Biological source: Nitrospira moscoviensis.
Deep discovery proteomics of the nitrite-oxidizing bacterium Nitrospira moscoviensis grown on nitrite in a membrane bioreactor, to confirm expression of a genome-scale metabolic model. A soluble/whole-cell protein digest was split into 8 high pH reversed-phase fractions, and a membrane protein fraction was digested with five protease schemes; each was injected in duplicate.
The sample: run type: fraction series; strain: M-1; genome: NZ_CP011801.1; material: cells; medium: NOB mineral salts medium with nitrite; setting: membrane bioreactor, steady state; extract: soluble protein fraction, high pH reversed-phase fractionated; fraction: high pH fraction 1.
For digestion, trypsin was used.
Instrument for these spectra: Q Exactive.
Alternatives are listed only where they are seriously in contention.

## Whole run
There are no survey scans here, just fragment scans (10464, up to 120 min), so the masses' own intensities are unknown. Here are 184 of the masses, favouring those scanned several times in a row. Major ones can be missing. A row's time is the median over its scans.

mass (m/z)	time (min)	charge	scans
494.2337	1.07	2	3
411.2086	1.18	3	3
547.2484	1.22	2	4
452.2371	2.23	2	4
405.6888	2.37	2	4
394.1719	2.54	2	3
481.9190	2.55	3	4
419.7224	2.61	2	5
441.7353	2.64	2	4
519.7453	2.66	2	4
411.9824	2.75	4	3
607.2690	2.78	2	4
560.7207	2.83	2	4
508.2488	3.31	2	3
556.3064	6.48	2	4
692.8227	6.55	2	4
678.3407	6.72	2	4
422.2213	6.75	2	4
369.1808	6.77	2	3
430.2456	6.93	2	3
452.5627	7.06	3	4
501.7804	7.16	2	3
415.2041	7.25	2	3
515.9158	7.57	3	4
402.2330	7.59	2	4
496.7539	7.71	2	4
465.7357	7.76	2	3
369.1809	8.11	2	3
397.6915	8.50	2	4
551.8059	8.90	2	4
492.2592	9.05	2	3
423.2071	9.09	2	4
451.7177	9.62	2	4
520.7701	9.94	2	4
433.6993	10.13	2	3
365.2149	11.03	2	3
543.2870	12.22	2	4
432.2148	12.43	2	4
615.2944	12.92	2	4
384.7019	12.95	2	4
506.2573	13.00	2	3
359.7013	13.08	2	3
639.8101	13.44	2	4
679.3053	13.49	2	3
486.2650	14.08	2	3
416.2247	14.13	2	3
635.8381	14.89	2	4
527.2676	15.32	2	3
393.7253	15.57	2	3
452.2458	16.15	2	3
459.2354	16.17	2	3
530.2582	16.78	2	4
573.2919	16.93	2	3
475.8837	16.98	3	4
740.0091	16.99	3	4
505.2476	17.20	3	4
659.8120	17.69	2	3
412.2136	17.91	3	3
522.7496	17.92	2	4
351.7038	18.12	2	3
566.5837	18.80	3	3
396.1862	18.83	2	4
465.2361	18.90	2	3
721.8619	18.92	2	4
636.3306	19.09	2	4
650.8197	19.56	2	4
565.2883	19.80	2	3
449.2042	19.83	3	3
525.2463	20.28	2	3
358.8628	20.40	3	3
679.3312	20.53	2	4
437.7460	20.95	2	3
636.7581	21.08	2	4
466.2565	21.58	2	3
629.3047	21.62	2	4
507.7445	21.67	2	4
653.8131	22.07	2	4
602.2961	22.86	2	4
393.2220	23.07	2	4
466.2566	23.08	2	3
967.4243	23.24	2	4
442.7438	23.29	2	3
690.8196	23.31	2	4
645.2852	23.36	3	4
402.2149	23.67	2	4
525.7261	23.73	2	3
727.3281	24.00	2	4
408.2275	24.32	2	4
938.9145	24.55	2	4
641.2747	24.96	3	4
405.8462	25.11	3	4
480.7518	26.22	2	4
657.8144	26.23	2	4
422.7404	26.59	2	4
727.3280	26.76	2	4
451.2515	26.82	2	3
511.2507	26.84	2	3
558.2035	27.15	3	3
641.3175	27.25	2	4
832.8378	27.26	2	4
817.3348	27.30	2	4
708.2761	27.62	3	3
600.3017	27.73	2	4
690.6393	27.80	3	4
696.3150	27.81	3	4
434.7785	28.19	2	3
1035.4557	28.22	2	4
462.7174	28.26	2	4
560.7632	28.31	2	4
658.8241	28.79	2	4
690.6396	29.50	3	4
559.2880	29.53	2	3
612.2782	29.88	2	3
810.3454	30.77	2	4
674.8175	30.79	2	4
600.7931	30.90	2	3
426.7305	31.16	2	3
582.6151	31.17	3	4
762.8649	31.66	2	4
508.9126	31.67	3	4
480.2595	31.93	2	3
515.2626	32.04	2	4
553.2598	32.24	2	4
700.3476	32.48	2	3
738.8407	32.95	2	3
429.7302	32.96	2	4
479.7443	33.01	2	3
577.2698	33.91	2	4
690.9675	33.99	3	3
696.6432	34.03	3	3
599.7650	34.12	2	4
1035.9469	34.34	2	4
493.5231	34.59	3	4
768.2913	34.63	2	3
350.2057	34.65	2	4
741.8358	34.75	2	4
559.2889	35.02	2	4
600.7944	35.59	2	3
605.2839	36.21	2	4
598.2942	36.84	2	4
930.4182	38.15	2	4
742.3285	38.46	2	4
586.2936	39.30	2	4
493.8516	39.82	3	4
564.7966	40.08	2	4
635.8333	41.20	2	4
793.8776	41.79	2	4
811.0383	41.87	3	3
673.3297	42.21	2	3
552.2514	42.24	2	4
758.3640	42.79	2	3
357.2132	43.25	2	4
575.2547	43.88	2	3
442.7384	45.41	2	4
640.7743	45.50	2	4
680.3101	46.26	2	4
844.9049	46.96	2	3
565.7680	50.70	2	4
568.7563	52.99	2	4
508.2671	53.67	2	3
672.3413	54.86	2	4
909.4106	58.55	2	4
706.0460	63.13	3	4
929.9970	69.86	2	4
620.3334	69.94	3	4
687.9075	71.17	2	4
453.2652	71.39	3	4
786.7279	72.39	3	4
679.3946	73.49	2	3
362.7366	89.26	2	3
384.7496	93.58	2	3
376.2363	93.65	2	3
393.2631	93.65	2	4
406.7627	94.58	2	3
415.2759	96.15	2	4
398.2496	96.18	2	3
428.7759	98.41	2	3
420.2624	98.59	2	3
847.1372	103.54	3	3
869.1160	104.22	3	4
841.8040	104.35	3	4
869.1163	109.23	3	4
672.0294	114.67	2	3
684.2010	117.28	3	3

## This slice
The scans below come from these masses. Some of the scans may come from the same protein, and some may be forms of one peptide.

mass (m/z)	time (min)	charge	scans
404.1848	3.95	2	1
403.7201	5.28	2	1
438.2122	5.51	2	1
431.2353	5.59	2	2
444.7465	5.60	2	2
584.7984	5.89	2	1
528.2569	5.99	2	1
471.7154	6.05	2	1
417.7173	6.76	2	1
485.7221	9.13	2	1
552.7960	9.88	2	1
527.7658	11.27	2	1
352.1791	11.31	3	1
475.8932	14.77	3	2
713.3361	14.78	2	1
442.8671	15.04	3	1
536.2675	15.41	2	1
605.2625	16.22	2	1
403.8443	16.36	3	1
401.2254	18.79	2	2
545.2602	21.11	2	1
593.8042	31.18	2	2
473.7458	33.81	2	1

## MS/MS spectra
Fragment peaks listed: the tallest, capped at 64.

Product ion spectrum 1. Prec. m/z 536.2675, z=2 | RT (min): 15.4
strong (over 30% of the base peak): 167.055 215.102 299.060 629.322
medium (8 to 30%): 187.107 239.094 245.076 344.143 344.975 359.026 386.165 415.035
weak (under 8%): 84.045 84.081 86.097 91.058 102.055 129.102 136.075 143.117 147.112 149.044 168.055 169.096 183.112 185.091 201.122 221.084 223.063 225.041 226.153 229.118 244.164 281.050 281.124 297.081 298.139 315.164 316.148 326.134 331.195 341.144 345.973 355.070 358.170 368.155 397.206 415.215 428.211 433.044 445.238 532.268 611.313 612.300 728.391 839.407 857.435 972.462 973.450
Identified fragments: {"147.11": "y(1)", "244.16": "y(2)", "331.20": "y(3)", "445.24": "y(4)", "532.27": "y(5)", "629.32": "y(6)", "315.16": "y(6)^2+", "728.39": "y(7)", "857.44": "y(8)", "972.46": "y(9)", "215.10": "b(2)", "344.14": "b(3)", "129.10": "y(1)-H2O", "226.15": "y(2)-H2O", "428.21": "y(4)-NH3", "611.31": "y(6)-H2O", "612.30": "y(6)-NH3", "326.13": "b(3)-H2O", "187.11": "a(2)", "316.15": "a(3)", "386.17": "PSNS internal", "84.05": "imm E-H2O", "84.08": "imm K-NH3", "102.06": "imm E"}
Top hit: VDEVPSNSPK
Reliability: 99%
Other contenders: none in contention

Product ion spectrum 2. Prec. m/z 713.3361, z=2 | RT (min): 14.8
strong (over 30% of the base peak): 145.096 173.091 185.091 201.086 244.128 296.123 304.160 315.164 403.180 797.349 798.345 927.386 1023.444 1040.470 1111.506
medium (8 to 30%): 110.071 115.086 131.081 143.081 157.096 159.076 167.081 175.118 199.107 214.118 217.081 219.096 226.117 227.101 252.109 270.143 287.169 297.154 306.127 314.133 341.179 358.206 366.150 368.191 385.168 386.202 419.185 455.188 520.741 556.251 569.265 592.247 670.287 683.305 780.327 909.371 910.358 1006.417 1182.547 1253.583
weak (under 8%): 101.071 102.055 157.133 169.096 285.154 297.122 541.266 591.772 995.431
Identified fragments: {"175.12": "y(1)", "304.16": "y(2)", "419.19": "y(3)", "670.29": "y(5)", "798.35": "y(6)", "927.39": "y(7)", "1040.47": "y(8)", "520.74": "y(8)^2+", "1111.51": "y(9)", "1182.55": "y(10)", "591.77": "y(10)^2+", "1253.58": "y(11)", "173.09": "b(2)", "244.13": "b(3)", "315.16": "b(4)", "386.20": "b(5)", "780.33": "y(6)-H2O", "909.37": "y(7)-H2O", "910.36": "y(7)-NH3", "455.19": "y(7)-H2O^2+", "1023.44": "y(8)-NH3", "226.12": "b(3)-H2O", "297.15": "b(4)-H2O", "368.19": "b(5)-H2O", "145.10": "a(2)", "287.17": "a(4)", "358.21": "a(5)", "115.09": "AA-CO internal", "143.08": "AA internal", "214.12": "AAA internal", "252.11": "NH internal", "285.15": "AAAA internal", "101.07": "imm Q", "102.06": "imm E", "110.07": "imm H"}
Top hit: TAAAAIEQNHDER
Reliability: 99%
Other contenders: none in contention
Further peaks fit a co-eluting peptide: SASSVHNNPEPSEA, charge 2, m/z 713.31; its peaks: b(2) 159.08, y(2) 219.10, y(3) 306.13, y(4) 403.18, b(6) 569.27, b(7) 683.31, b(8) 797.35

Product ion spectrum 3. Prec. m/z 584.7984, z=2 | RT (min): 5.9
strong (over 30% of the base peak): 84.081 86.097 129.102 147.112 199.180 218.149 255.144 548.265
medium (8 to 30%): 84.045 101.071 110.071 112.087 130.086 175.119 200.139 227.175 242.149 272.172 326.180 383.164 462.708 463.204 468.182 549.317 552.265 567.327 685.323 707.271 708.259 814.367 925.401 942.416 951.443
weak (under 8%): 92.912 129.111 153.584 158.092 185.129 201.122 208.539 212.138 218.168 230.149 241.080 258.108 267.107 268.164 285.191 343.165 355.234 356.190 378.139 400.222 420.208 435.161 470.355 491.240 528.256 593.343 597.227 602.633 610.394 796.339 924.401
Identified fragments: {"147.11": "y(1)", "218.15": "y(2)", "420.21": "y(4)", "491.24": "y(5)", "548.27": "y(6)", "685.32": "y(7)", "343.17": "y(7)^2+", "814.37": "y(8)", "942.42": "y(9)", "528.26": "y(10)^2+", "227.18": "b(2)", "355.23": "b(3)", "951.44": "b(9)", "129.10": "y(1)-H2O", "130.09": "y(1)-NH3", "200.14": "y(2)-H2O", "201.12": "y(2)-NH3", "924.40": "y(9)-H2O", "925.40": "y(9)-NH3", "462.71": "y(9)-H2O^2+", "463.20": "y(9)-NH3^2+", "199.18": "a(2)", "242.15": "IQ internal", "258.11": "QE internal", "267.11": "EH internal", "84.05": "imm E-H2O", "84.08": "imm K-NH3", "86.10": "imm L/I", "101.07": "imm Q", "110.07": "imm H"}
Top hit: LIQEHGASDAK
Reliability: 99%
Other contenders: none in contention

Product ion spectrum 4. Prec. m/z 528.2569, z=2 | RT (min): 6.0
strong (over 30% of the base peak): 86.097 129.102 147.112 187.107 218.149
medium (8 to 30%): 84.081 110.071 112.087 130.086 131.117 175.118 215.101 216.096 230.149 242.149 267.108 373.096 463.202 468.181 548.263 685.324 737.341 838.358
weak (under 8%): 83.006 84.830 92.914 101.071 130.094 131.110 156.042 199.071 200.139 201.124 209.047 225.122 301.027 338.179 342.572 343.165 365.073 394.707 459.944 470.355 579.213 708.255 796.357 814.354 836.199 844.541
Against scan 3, the neutral mass is about 113.08 Da lighter. Shared peaks include scan 3's y(1), y(2), y(6), y(7), y(7)^2+ and y(8). Moved by the same mass: that scan's b(3) to 242.15 (b(2) here), b(9) to 838.36 (b(8) here).
Identified fragments: {"147.11": "y(1)", "218.15": "y(2)", "548.26": "y(6)", "685.32": "y(7)", "343.17": "y(7)^2+", "814.35": "y(8)", "242.15": "b(2)", "838.36": "b(8)", "129.10": "y(1)-H2O", "130.09": "y(1)-NH3", "200.14": "y(2)-H2O", "201.12": "y(2)-NH3", "796.36": "y(8)-H2O", "463.20": "y(9)-NH3^2+", "225.12": "b(2)-NH3", "216.10": "GAS internal", "267.11": "EH internal", "84.08": "imm K-NH3", "86.10": "imm L/I", "101.07": "imm Q", "110.07": "imm H"}
Top hit: IQEHGASDAK
Reliability: 99%
Other contenders: none in contention

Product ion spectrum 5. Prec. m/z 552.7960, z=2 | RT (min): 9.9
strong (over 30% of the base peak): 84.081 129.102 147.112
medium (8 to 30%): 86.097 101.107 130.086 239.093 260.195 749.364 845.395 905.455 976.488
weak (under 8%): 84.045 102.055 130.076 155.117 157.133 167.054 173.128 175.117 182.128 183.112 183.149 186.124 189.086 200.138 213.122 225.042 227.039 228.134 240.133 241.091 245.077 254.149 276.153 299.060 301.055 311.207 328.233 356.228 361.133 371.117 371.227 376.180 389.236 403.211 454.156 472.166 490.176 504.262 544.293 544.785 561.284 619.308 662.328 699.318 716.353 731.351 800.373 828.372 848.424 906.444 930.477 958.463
Identified fragments: {"147.11": "y(1)", "260.20": "y(2)", "389.24": "y(3)", "504.26": "y(4)", "561.28": "y(5)", "662.33": "y(6)", "749.36": "y(7)", "848.42": "y(8)", "905.46": "y(9)", "976.49": "y(10)", "200.14": "b(2)", "356.23": "b(4)", "716.35": "b(8)", "845.40": "b(9)", "129.10": "y(1)-H2O", "130.09": "y(1)-NH3", "371.23": "y(3)-H2O", "731.35": "y(7)-H2O", "182.13": "b(2)-H2O", "183.11": "b(2)-NH3", "240.13": "b(3)-NH3", "828.37": "b(9)-NH3", "101.11": "a(1)", "328.23": "a(4)", "189.09": "ST internal", "228.13": "AGV internal", "245.08": "DE internal", "361.13": "STGD internal", "84.05": "imm E-H2O", "84.08": "imm K-NH3", "86.10": "imm L/I", "102.06": "imm E"}
Top hit: KAGVSTGDELK
Reliability: 99%
Other contenders: none in contention

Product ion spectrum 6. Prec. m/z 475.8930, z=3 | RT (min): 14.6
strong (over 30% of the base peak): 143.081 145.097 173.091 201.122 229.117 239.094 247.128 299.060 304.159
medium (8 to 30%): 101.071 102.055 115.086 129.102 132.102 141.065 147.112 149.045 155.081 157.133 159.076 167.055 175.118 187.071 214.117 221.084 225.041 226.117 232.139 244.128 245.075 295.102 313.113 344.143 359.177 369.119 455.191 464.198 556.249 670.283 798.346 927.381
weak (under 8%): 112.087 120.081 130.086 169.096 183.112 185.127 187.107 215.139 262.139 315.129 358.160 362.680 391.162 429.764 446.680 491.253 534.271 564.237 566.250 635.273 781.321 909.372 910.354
The same neutral mass as scan 2, in a different charge state and at about the same time. The peaks in common include scan 2's b(2), b(3), y(1), y(2), y(5), y(6) and y(7).
Identified fragments: {"175.12": "y(1)", "304.16": "y(2)", "556.25": "y(4)", "670.28": "y(5)", "798.35": "y(6)", "927.38": "y(7)", "464.20": "y(7)^2+", "173.09": "b(2)", "244.13": "b(3)", "781.32": "y(6)-NH3", "391.16": "y(6)-NH3^2+", "909.37": "y(7)-H2O", "910.35": "y(7)-NH3", "455.19": "y(7)-H2O^2+", "155.08": "b(2)-H2O", "226.12": "b(3)-H2O", "145.10": "a(2)", "214.12": "AAA internal", "101.07": "imm Q", "102.06": "imm E", "112.09": "imm R-NH3"}
Top hit: TAAAAIEQNHDER
Reliability: 99%
Other contenders: none in contention

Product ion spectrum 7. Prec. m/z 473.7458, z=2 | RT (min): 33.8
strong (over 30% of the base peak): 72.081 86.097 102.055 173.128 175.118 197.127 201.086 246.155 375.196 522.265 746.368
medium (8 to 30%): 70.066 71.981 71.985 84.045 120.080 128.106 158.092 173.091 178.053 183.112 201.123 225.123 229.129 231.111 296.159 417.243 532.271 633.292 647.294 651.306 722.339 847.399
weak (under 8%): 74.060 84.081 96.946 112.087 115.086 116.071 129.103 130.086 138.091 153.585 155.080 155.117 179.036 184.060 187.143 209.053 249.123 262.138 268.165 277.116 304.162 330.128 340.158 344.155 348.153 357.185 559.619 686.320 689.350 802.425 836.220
Identified fragments: {"175.12": "y(1)", "304.16": "y(2)", "417.24": "y(3)", "532.27": "y(4)", "647.29": "y(5)", "746.37": "y(6)", "847.40": "y(7)", "201.12": "b(2)", "158.09": "y(1)-NH3", "183.11": "b(2)-H2O", "173.13": "a(2)", "330.13": "VDD internal", "72.08": "imm V", "74.06": "imm T", "84.05": "imm E-H2O", "86.10": "imm L/I", "102.06": "imm E", "112.09": "imm R-NH3"}
Top hit: VTVDDLER
Reliability: 99%
Other contenders: none in contention

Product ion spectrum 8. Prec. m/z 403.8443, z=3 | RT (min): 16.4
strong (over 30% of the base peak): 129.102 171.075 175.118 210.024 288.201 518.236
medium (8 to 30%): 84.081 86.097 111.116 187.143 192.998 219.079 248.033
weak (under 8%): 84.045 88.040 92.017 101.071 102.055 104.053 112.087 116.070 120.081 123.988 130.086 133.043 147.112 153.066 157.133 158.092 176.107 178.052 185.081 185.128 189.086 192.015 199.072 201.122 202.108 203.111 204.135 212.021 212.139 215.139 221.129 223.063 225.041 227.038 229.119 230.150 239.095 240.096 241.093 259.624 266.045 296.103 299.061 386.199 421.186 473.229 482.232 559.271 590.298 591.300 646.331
Identified fragments: {"175.12": "y(1)", "421.19": "y(3)", "518.24": "y(4)", "259.62": "y(4)^2+", "646.33": "y(5)", "482.23": "y(8)^2+", "158.09": "y(1)-NH3", "473.23": "y(8)-H2O^2+", "88.04": "a(1)", "219.08": "a(2)", "84.05": "imm E-H2O", "84.08": "imm K-NH3", "102.06": "imm E", "104.05": "imm M", "112.09": "imm R-NH3"}
Top hit: DMESTKPMDR
Reliability: 99%
Other contenders: none in contention

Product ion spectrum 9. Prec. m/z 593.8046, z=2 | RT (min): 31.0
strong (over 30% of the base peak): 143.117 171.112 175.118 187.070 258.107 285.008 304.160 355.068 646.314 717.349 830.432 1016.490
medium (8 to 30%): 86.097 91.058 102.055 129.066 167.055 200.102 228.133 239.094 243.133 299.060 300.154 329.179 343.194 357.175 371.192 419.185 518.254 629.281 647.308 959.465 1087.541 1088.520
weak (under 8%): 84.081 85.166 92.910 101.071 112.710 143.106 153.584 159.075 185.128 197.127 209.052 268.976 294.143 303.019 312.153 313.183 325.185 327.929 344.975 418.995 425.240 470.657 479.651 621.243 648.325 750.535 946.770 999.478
Identified fragments: {"175.12": "y(1)", "304.16": "y(2)", "419.19": "y(3)", "518.25": "y(4)", "646.31": "y(5)", "717.35": "y(6)", "830.43": "y(7)", "1016.49": "y(9)", "1087.54": "y(10)", "171.11": "b(2)", "228.13": "b(3)", "357.18": "b(4)", "629.28": "y(5)-NH3", "999.48": "y(9)-NH3", "143.12": "a(2)", "329.18": "a(4)", "129.07": "AG internal", "159.08": "GE-CO internal", "185.13": "LA internal", "187.07": "GE internal", "200.10": "AQ internal", "243.13": "EL internal", "258.11": "AGE internal", "300.15": "GEL internal", "313.18": "LAQ internal", "371.19": "AGEL internal", "86.10": "imm L/I", "101.07": "imm Q", "102.06": "imm E"}
Top hit: VAGELAQVDER
Reliability: 99%
Other contenders: none in contention

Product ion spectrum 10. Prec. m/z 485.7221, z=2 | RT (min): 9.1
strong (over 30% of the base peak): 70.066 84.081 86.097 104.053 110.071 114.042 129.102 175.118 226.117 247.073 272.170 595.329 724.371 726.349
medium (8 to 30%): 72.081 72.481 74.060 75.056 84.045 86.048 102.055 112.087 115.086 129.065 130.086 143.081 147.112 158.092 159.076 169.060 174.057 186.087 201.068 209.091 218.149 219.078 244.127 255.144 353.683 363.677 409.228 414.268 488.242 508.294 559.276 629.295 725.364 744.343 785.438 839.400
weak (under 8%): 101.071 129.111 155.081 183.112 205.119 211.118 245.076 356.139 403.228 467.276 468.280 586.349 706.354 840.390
Identified fragments: {"175.12": "y(1)", "272.17": "y(2)", "409.23": "y(3)", "508.29": "y(4)", "595.33": "y(5)", "724.37": "y(6)", "839.40": "y(7)", "247.07": "b(2)", "158.09": "y(1)-NH3", "255.14": "y(2)-NH3", "706.35": "y(6)-H2O", "353.68": "y(6)-H2O^2+", "219.08": "a(2)", "245.08": "DE internal", "70.07": "imm P", "72.08": "imm V", "84.05": "imm E-H2O", "102.06": "imm E", "104.05": "imm M", "110.07": "imm H", "112.09": "imm R-NH3", "129.11": "imm R"}
Top hit: MDESVHPR
Reliability: 99%
Other contenders: none in contention

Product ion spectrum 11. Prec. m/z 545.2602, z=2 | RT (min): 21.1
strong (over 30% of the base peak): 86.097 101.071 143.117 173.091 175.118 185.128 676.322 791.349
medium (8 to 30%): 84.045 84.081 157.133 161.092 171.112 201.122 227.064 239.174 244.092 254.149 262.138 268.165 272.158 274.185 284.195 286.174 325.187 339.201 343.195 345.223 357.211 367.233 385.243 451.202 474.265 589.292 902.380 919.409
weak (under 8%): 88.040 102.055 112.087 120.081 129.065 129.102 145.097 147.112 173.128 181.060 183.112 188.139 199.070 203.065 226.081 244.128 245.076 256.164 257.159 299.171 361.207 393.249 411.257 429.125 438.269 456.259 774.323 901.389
Identified fragments: {"175.12": "y(1)", "274.19": "y(2)", "345.22": "y(3)", "474.27": "y(4)", "589.29": "y(5)", "676.32": "y(6)", "791.35": "y(7)", "919.41": "y(8)", "171.11": "b(2)", "299.17": "b(3)", "257.16": "y(2)-NH3", "456.26": "y(4)-H2O", "774.32": "y(7)-NH3", "901.39": "y(8)-H2O", "902.38": "y(8)-NH3", "451.20": "y(8)-H2O^2+", "143.12": "a(2)", "203.07": "DS internal", "227.06": "DE-H2O internal", "244.09": "QD internal", "245.08": "DE internal", "84.05": "imm E-H2O", "86.10": "imm L/I", "88.04": "imm D", "101.07": "imm Q", "102.06": "imm E", "112.09": "imm R-NH3"}
Top hit: GLQDSDEAVR
Reliability: 99%
Other contenders: none in contention

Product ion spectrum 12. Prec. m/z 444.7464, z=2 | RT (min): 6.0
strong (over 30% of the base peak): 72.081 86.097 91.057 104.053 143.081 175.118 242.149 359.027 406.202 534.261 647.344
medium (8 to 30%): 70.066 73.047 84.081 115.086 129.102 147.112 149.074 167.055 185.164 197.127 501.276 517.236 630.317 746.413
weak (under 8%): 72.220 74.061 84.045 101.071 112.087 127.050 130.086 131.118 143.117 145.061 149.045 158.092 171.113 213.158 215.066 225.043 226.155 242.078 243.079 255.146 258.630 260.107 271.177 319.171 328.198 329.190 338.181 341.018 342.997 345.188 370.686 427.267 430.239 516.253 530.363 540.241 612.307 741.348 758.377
Identified fragments: {"175.12": "y(1)", "319.17": "y(3)", "406.20": "y(4)", "534.26": "y(5)", "647.34": "y(6)", "746.41": "y(7)", "143.08": "b(2)", "242.15": "b(3)", "158.09": "y(1)-NH3", "516.25": "y(5)-H2O", "517.24": "y(5)-NH3", "258.63": "y(5)-H2O^2+", "630.32": "y(6)-NH3", "115.09": "a(2)", "127.05": "SG-H2O internal", "143.12": "AV-CO internal", "145.06": "SG internal", "171.11": "AV internal", "185.16": "VI-CO internal", "213.16": "VI internal", "72.08": "imm V", "84.05": "imm Q-NH3", "86.10": "imm L/I", "101.07": "imm Q", "112.09": "imm R-NH3"}
Top hit: AAVIQSGSR
Reliability: 99%
Other contenders: none in contention
Further peaks fit a co-eluting peptide: MQEATGPR, charge 2, m/z 445.21; its peaks: b(2) 260.11, y(3) 329.19, y(4) 430.24, y(5) 501.28, y(7) 758.38

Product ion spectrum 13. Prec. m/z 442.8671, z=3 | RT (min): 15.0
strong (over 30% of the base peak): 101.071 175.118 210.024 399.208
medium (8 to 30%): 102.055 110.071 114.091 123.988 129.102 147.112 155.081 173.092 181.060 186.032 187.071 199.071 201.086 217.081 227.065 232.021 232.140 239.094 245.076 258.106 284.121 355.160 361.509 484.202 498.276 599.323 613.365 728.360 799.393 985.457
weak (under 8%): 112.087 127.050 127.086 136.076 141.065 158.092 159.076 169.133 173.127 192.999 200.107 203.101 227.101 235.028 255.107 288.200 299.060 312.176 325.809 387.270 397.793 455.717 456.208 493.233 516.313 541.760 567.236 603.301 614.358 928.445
Identified fragments: {"175.12": "y(1)", "312.18": "y(2)", "399.21": "y(3)", "200.11": "y(3)^2+", "498.28": "y(4)", "599.32": "y(5)", "728.36": "y(6)", "799.39": "y(7)", "928.45": "y(8)", "985.46": "y(9)", "493.23": "y(9)^2+", "541.76": "y(10)^2+", "361.51": "y(10)^3+", "245.08": "b(2)", "158.09": "y(1)-NH3", "455.72": "y(8)-H2O^2+", "456.21": "y(8)-NH3^2+", "227.07": "b(2)-H2O", "102.06": "a(1)", "217.08": "a(2)", "258.11": "GEA internal", "284.12": "PGE internal", "355.16": "PGEA internal", "484.20": "PGEAE internal", "110.07": "imm H", "112.09": "imm R-NH3"}
Top hit: EDPGEAETVSHR
Reliability: 99%
Other contenders: none in contention

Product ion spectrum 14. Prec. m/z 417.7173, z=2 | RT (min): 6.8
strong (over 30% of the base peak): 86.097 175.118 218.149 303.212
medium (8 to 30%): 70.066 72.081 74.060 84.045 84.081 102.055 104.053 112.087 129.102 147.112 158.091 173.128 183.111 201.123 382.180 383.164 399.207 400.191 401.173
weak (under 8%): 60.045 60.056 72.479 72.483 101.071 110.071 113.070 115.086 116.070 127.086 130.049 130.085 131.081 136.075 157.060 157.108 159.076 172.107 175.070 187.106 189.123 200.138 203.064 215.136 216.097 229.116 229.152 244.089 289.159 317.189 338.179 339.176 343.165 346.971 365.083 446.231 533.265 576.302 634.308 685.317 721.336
Identified fragments: {"175.12": "y(1)", "317.19": "y(3)", "446.23": "y(4)", "533.27": "y(5)", "634.31": "y(6)", "721.34": "y(7)", "201.12": "b(2)", "157.11": "y(1)-H2O", "158.09": "y(1)-NH3", "183.11": "b(2)-H2O", "173.13": "a(2)", "60.05": "imm S", "74.06": "imm T", "84.05": "imm E-H2O", "86.10": "imm L/I", "102.06": "imm E", "112.09": "imm R-NH3"}
Top hit: ISTSEAAR
Reliability: 90%
Other contenders: none in contention

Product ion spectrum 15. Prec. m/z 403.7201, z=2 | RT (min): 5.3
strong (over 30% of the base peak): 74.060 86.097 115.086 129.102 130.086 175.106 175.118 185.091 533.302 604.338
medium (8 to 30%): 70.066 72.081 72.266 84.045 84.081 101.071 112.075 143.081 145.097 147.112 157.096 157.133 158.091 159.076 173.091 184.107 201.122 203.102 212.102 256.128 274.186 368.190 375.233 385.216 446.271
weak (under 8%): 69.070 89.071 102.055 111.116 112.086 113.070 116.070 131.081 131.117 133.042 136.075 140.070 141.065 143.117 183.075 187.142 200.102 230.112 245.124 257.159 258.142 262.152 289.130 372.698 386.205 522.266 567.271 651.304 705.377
Identified fragments: {"175.12": "y(1)", "262.15": "y(2)", "375.23": "y(3)", "446.27": "y(4)", "533.30": "y(5)", "604.34": "y(6)", "203.10": "b(2)", "158.09": "y(1)-NH3", "245.12": "y(2)-NH3", "185.09": "b(2)-H2O", "256.13": "b(3)-H2O", "74.06": "a(1)", "175.11": "a(2)", "131.08": "AS-CO internal", "141.07": "AS-H2O internal", "145.10": "TA-CO internal", "159.08": "AS internal", "173.09": "TA internal", "201.12": "IS internal", "212.10": "ASA-H2O internal", "230.11": "ASA internal", "86.10": "imm L/I", "112.09": "imm R-NH3"}
Top hit: TTASAISR
Reliability: 99%
Other contenders: none in contention

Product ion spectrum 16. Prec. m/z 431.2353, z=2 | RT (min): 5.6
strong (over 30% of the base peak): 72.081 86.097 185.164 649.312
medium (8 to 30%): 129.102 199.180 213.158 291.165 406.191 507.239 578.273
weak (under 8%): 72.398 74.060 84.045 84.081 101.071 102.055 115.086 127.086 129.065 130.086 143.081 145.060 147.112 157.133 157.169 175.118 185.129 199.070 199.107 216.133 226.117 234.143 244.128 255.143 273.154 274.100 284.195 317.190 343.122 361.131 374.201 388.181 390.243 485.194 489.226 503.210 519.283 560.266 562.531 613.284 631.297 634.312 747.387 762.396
Identified fragments: {"147.11": "y(1)", "234.14": "y(2)", "291.17": "y(3)", "406.19": "y(4)", "507.24": "y(5)", "578.27": "y(6)", "649.31": "y(7)", "762.40": "y(8)", "213.16": "b(2)", "284.20": "b(3)", "129.10": "y(1)-H2O", "130.09": "y(1)-NH3", "216.13": "y(2)-H2O", "273.15": "y(3)-H2O", "388.18": "y(4)-H2O", "489.23": "y(5)-H2O", "560.27": "y(6)-H2O", "631.30": "y(7)-H2O", "185.16": "a(2)", "115.09": "AA-CO internal", "143.08": "AA internal", "145.06": "GS internal", "157.13": "LA-CO internal", "185.13": "LA internal", "226.12": "AAT-H2O internal", "244.13": "AAT internal", "274.10": "TDG internal", "361.13": "TDGS internal", "72.08": "imm V", "74.06": "imm T", "84.08": "imm K-NH3", "86.10": "imm L/I"}
Top hit: VLAATDGSK
Reliability: 99%
Other contenders: none in contention

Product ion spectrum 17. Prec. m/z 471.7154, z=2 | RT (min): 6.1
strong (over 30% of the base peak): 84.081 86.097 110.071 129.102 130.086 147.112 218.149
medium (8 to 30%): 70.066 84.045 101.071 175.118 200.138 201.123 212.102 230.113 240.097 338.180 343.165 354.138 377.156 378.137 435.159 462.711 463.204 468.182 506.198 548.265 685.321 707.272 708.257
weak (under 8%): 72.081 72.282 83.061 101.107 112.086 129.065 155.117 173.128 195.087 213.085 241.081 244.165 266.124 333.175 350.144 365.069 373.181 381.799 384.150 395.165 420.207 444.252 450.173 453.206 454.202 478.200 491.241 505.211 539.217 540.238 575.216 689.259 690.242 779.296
Against scan 4, the neutral mass is about 113.08 Da lighter. The peaks in common include scan 4's y(1), y(2), y(6), y(7) and y(7)^2+.
Identified fragments: {"147.11": "y(1)", "218.15": "y(2)", "333.18": "y(3)", "420.21": "y(4)", "491.24": "y(5)", "548.27": "y(6)", "685.32": "y(7)", "343.17": "y(7)^2+", "395.17": "b(3)", "129.10": "y(1)-H2O", "130.09": "y(1)-NH3", "200.14": "y(2)-H2O", "201.12": "y(2)-NH3", "266.12": "y(6)-NH3^2+", "240.10": "b(2)-H2O", "241.08": "b(2)-NH3", "377.16": "b(3)-H2O", "378.14": "b(3)-NH3", "435.16": "b(4)-NH3", "505.21": "b(5)-H2O", "506.20": "b(5)-NH3", "707.27": "b(7)-H2O", "708.26": "b(7)-NH3", "354.14": "b(7)-H2O^2+", "779.30": "b(8)-NH3", "101.07": "a(1)", "230.11": "a(2)", "462.71": "p-H2O^2+", "463.20": "p-NH3^2+", "129.07": "GA internal", "195.09": "HG internal", "84.05": "imm E-H2O", "84.08": "imm K-NH3", "101.11": "imm K", "110.07": "imm H"}
Top hit: QEHGASDAK
Reliability: 99%
Other contenders: none in contention

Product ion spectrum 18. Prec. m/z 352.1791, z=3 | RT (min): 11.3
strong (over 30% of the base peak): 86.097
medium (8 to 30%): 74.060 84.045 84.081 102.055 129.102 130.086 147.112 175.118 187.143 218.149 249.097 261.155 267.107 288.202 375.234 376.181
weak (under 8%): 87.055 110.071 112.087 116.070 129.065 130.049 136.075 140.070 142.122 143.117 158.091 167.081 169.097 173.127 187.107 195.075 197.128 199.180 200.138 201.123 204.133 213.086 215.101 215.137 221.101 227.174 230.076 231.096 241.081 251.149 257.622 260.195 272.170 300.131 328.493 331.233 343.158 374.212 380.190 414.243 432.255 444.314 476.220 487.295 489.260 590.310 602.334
Identified fragments: {"175.12": "y(1)", "288.20": "y(2)", "375.23": "y(3)", "432.26": "y(4)", "267.11": "b(2)", "380.19": "b(3)", "158.09": "y(1)-NH3", "414.24": "y(4)-H2O", "249.10": "b(2)-H2O", "476.22": "b(4)-H2O", "102.06": "a(1)", "173.13": "SI-CO internal", "201.12": "SI internal", "251.15": "HI internal", "84.05": "imm E-H2O", "86.10": "imm L/I", "87.06": "imm N", "110.07": "imm H", "112.09": "imm R-NH3"}
Top hit: EHINEGSIR
Reliability: 99%
Other contenders: none in contention

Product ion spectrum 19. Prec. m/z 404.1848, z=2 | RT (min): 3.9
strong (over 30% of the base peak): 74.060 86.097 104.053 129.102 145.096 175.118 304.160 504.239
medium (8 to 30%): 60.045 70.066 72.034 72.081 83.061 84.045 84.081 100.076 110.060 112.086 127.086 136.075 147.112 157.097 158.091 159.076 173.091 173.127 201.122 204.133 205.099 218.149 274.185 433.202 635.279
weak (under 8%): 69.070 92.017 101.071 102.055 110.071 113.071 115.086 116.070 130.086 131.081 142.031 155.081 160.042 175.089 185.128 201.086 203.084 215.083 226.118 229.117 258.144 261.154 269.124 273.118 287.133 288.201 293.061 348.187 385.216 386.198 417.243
Identified fragments: {"175.12": "y(1)", "304.16": "y(2)", "433.20": "y(3)", "504.24": "y(4)", "635.28": "y(5)", "173.09": "b(2)", "158.09": "y(1)-NH3", "287.13": "y(2)-NH3", "155.08": "b(2)-H2O", "145.10": "a(2)", "175.09": "MA-CO internal", "201.09": "AE internal", "203.08": "MA internal", "74.06": "imm T", "84.05": "imm E-H2O", "102.06": "imm E", "104.05": "imm M", "112.09": "imm R-NH3"}
Top hit: ATMAEER
Reliability: 98%
Other contenders: none in contention

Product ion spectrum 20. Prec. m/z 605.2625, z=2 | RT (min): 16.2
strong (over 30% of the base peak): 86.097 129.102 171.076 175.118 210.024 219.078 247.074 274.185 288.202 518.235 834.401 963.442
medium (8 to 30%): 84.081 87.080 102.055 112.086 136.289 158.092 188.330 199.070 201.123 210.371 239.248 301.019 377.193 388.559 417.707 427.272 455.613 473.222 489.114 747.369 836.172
Identified fragments: {"175.12": "y(1)", "518.24": "y(4)", "747.37": "y(6)", "834.40": "y(7)", "417.71": "y(7)^2+", "963.44": "y(8)", "247.07": "b(2)", "158.09": "y(1)-NH3", "473.22": "y(8)-H2O^2+", "219.08": "a(2)", "84.08": "imm K-NH3", "102.06": "imm E", "112.09": "imm R-NH3"}
Top hit: DMESTKPMDR
Reliability: 99%
Other contenders: none in contention

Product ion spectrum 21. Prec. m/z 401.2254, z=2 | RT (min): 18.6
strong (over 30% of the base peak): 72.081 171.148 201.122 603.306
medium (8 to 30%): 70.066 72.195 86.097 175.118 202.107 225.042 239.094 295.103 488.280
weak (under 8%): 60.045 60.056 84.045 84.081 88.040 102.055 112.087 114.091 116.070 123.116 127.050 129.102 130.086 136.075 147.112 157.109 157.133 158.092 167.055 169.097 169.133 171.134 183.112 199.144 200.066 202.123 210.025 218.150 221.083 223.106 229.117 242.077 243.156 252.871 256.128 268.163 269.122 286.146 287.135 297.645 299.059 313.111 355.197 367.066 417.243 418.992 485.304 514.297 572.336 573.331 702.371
Identified fragments: {"175.12": "y(1)", "417.24": "y(3)", "488.28": "y(4)", "603.31": "y(5)", "702.37": "y(6)", "199.14": "b(2)", "157.11": "y(1)-H2O", "158.09": "y(1)-NH3", "286.15": "y(2)-H2O", "287.14": "y(2)-NH3", "171.15": "a(2)", "72.08": "imm V", "84.05": "imm E-H2O", "86.10": "imm L/I", "88.04": "imm D", "102.06": "imm E", "112.09": "imm R-NH3"}
Top hit: VVDALER
Reliability: 99%
Other contenders: none in contention

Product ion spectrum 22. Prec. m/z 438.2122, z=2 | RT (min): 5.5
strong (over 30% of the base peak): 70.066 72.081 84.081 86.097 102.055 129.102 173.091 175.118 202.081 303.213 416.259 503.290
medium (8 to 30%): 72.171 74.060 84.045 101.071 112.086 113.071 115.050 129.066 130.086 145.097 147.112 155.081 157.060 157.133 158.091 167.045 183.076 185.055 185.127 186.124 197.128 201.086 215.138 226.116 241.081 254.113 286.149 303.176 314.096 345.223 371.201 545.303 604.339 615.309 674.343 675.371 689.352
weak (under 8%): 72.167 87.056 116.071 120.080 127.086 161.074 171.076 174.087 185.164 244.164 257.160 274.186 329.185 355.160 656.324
Identified fragments: {"175.12": "y(1)", "303.18": "y(2)", "416.26": "y(3)", "545.30": "y(4)", "674.34": "y(5)", "202.08": "b(2)", "158.09": "y(1)-NH3", "286.15": "y(2)-NH3", "185.06": "b(2)-NH3", "314.10": "b(3)-NH3", "174.09": "a(2)", "84.05": "imm E-H2O", "86.10": "imm L/I", "87.06": "imm N", "101.07": "imm Q", "102.06": "imm E", "112.09": "imm R-NH3"}
Top hit: SNEELQR
Reliability: 90%
Other contenders: none in contention

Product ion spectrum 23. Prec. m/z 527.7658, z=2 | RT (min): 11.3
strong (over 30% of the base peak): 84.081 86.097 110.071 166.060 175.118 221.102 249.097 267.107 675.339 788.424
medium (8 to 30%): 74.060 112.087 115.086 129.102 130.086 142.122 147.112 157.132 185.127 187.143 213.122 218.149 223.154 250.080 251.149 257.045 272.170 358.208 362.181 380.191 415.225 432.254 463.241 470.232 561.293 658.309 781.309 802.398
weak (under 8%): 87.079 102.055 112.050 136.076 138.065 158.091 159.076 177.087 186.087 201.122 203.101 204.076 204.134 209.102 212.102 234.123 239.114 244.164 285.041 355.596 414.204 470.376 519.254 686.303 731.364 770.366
The same neutral mass as scan 18, at another charge and at about the same time. Shared peaks include scan 18's b(2), b(3), y(1) and y(4).
Identified fragments: {"175.12": "y(1)", "432.25": "y(4)", "561.29": "y(5)", "675.34": "y(6)", "788.42": "y(7)", "463.24": "y(8)^2+", "267.11": "b(2)", "380.19": "b(3)", "158.09": "y(1)-NH3", "358.21": "y(3)-NH3", "415.23": "y(4)-NH3", "658.31": "y(6)-NH3", "249.10": "b(2)-H2O", "362.18": "b(3)-H2O", "102.06": "a(1)", "239.11": "a(2)", "519.25": "p-NH3^2+", "201.12": "SI internal", "223.15": "HI-CO internal", "251.15": "HI internal", "86.10": "imm L/I", "110.07": "imm H", "112.09": "imm R-NH3"}
Top hit: EHINEGSIR
Reliability: 99%
Other contenders: none in contention

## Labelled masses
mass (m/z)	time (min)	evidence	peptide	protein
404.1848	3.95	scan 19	ATMAEER	cobI
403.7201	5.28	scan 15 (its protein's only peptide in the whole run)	TTASAISR	HTH cro/C1-type domain-containing protein (A0A0K2GAA3) (rests on one peptide)
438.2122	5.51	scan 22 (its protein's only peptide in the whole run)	SNEELQR	Response regulator (A0A0K2G9E1) (rests on one peptide)
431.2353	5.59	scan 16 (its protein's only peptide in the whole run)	VLAATDGSK	Putative Universal stress protein UspA (A0A0K2GH77) (rests on one peptide)
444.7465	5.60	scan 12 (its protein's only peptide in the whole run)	AAVIQSGSR	sdhB (rests on one peptide)
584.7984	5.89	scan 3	LIQEHGASDAK	Uncharacterized protein (A0A0K2GK18)
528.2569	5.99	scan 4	IQEHGASDAK	Uncharacterized protein (A0A0K2GK18)
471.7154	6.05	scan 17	QEHGASDAK	Uncharacterized protein (A0A0K2GK18)
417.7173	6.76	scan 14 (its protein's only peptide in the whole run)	ISTSEAAR	Putative Propeptide PepSY amd peptidase M4 (A0A0K2G9X8) (rests on one peptide)
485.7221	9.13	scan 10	MDESVHPR	Uncharacterized protein (A0A0K2GII8)
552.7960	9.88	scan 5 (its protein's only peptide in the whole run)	KAGVSTGDELK	DUF192 domain-containing protein (A0A0K2GIS7) (rests on one peptide)
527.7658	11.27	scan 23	EHINEGSIR	C-methyltransferase (A0A0K2GGB2)
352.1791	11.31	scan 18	EHINEGSIR	C-methyltransferase (A0A0K2GGB2)
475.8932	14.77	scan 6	TAAAAIEQNHDER	proS
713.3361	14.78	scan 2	TAAAAIEQNHDER	proS
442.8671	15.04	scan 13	EDPGEAETVSHR	proS
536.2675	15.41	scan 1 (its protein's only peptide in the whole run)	VDEVPSNSPK	Uncharacterized protein (A0A0K2G915) (rests on one peptide)
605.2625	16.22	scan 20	DMESTKPMDR	mfd
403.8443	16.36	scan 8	DMESTKPMDR	mfd
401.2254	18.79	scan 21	VVDALER	cobI
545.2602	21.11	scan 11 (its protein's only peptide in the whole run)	GLQDSDEAVR	HEAT repeat domain-containing protein (A0A0K2GAI1) (rests on one peptide)
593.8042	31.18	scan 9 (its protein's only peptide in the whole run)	VAGELAQVDER	yhbC (rests on one peptide)
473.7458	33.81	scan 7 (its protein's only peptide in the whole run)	VTVDDLER	Putative cyclase (A0A0K2GCQ4) (rests on one peptide)

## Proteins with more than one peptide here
- Scans 2, 6 and 13: 2 peptides of Proline--tRNA ligase (proS, A0A0K2GAC6). These scans cover residues 13-24 and 446-458 of its 567 residues.
- Scans 3, 4 and 17: 3 peptides of Uncharacterized protein (NITMOv2_4574, A0A0K2GK18). These scans cover residues 216-226 of its 245 residues.
- Scans 19 and 21: 2 peptides of Precorrin-2 C(20)-methyltransferase (cobI, A0A0K2GAM2). These scans cover residues 188-194 and 207-213 of its 260 residues.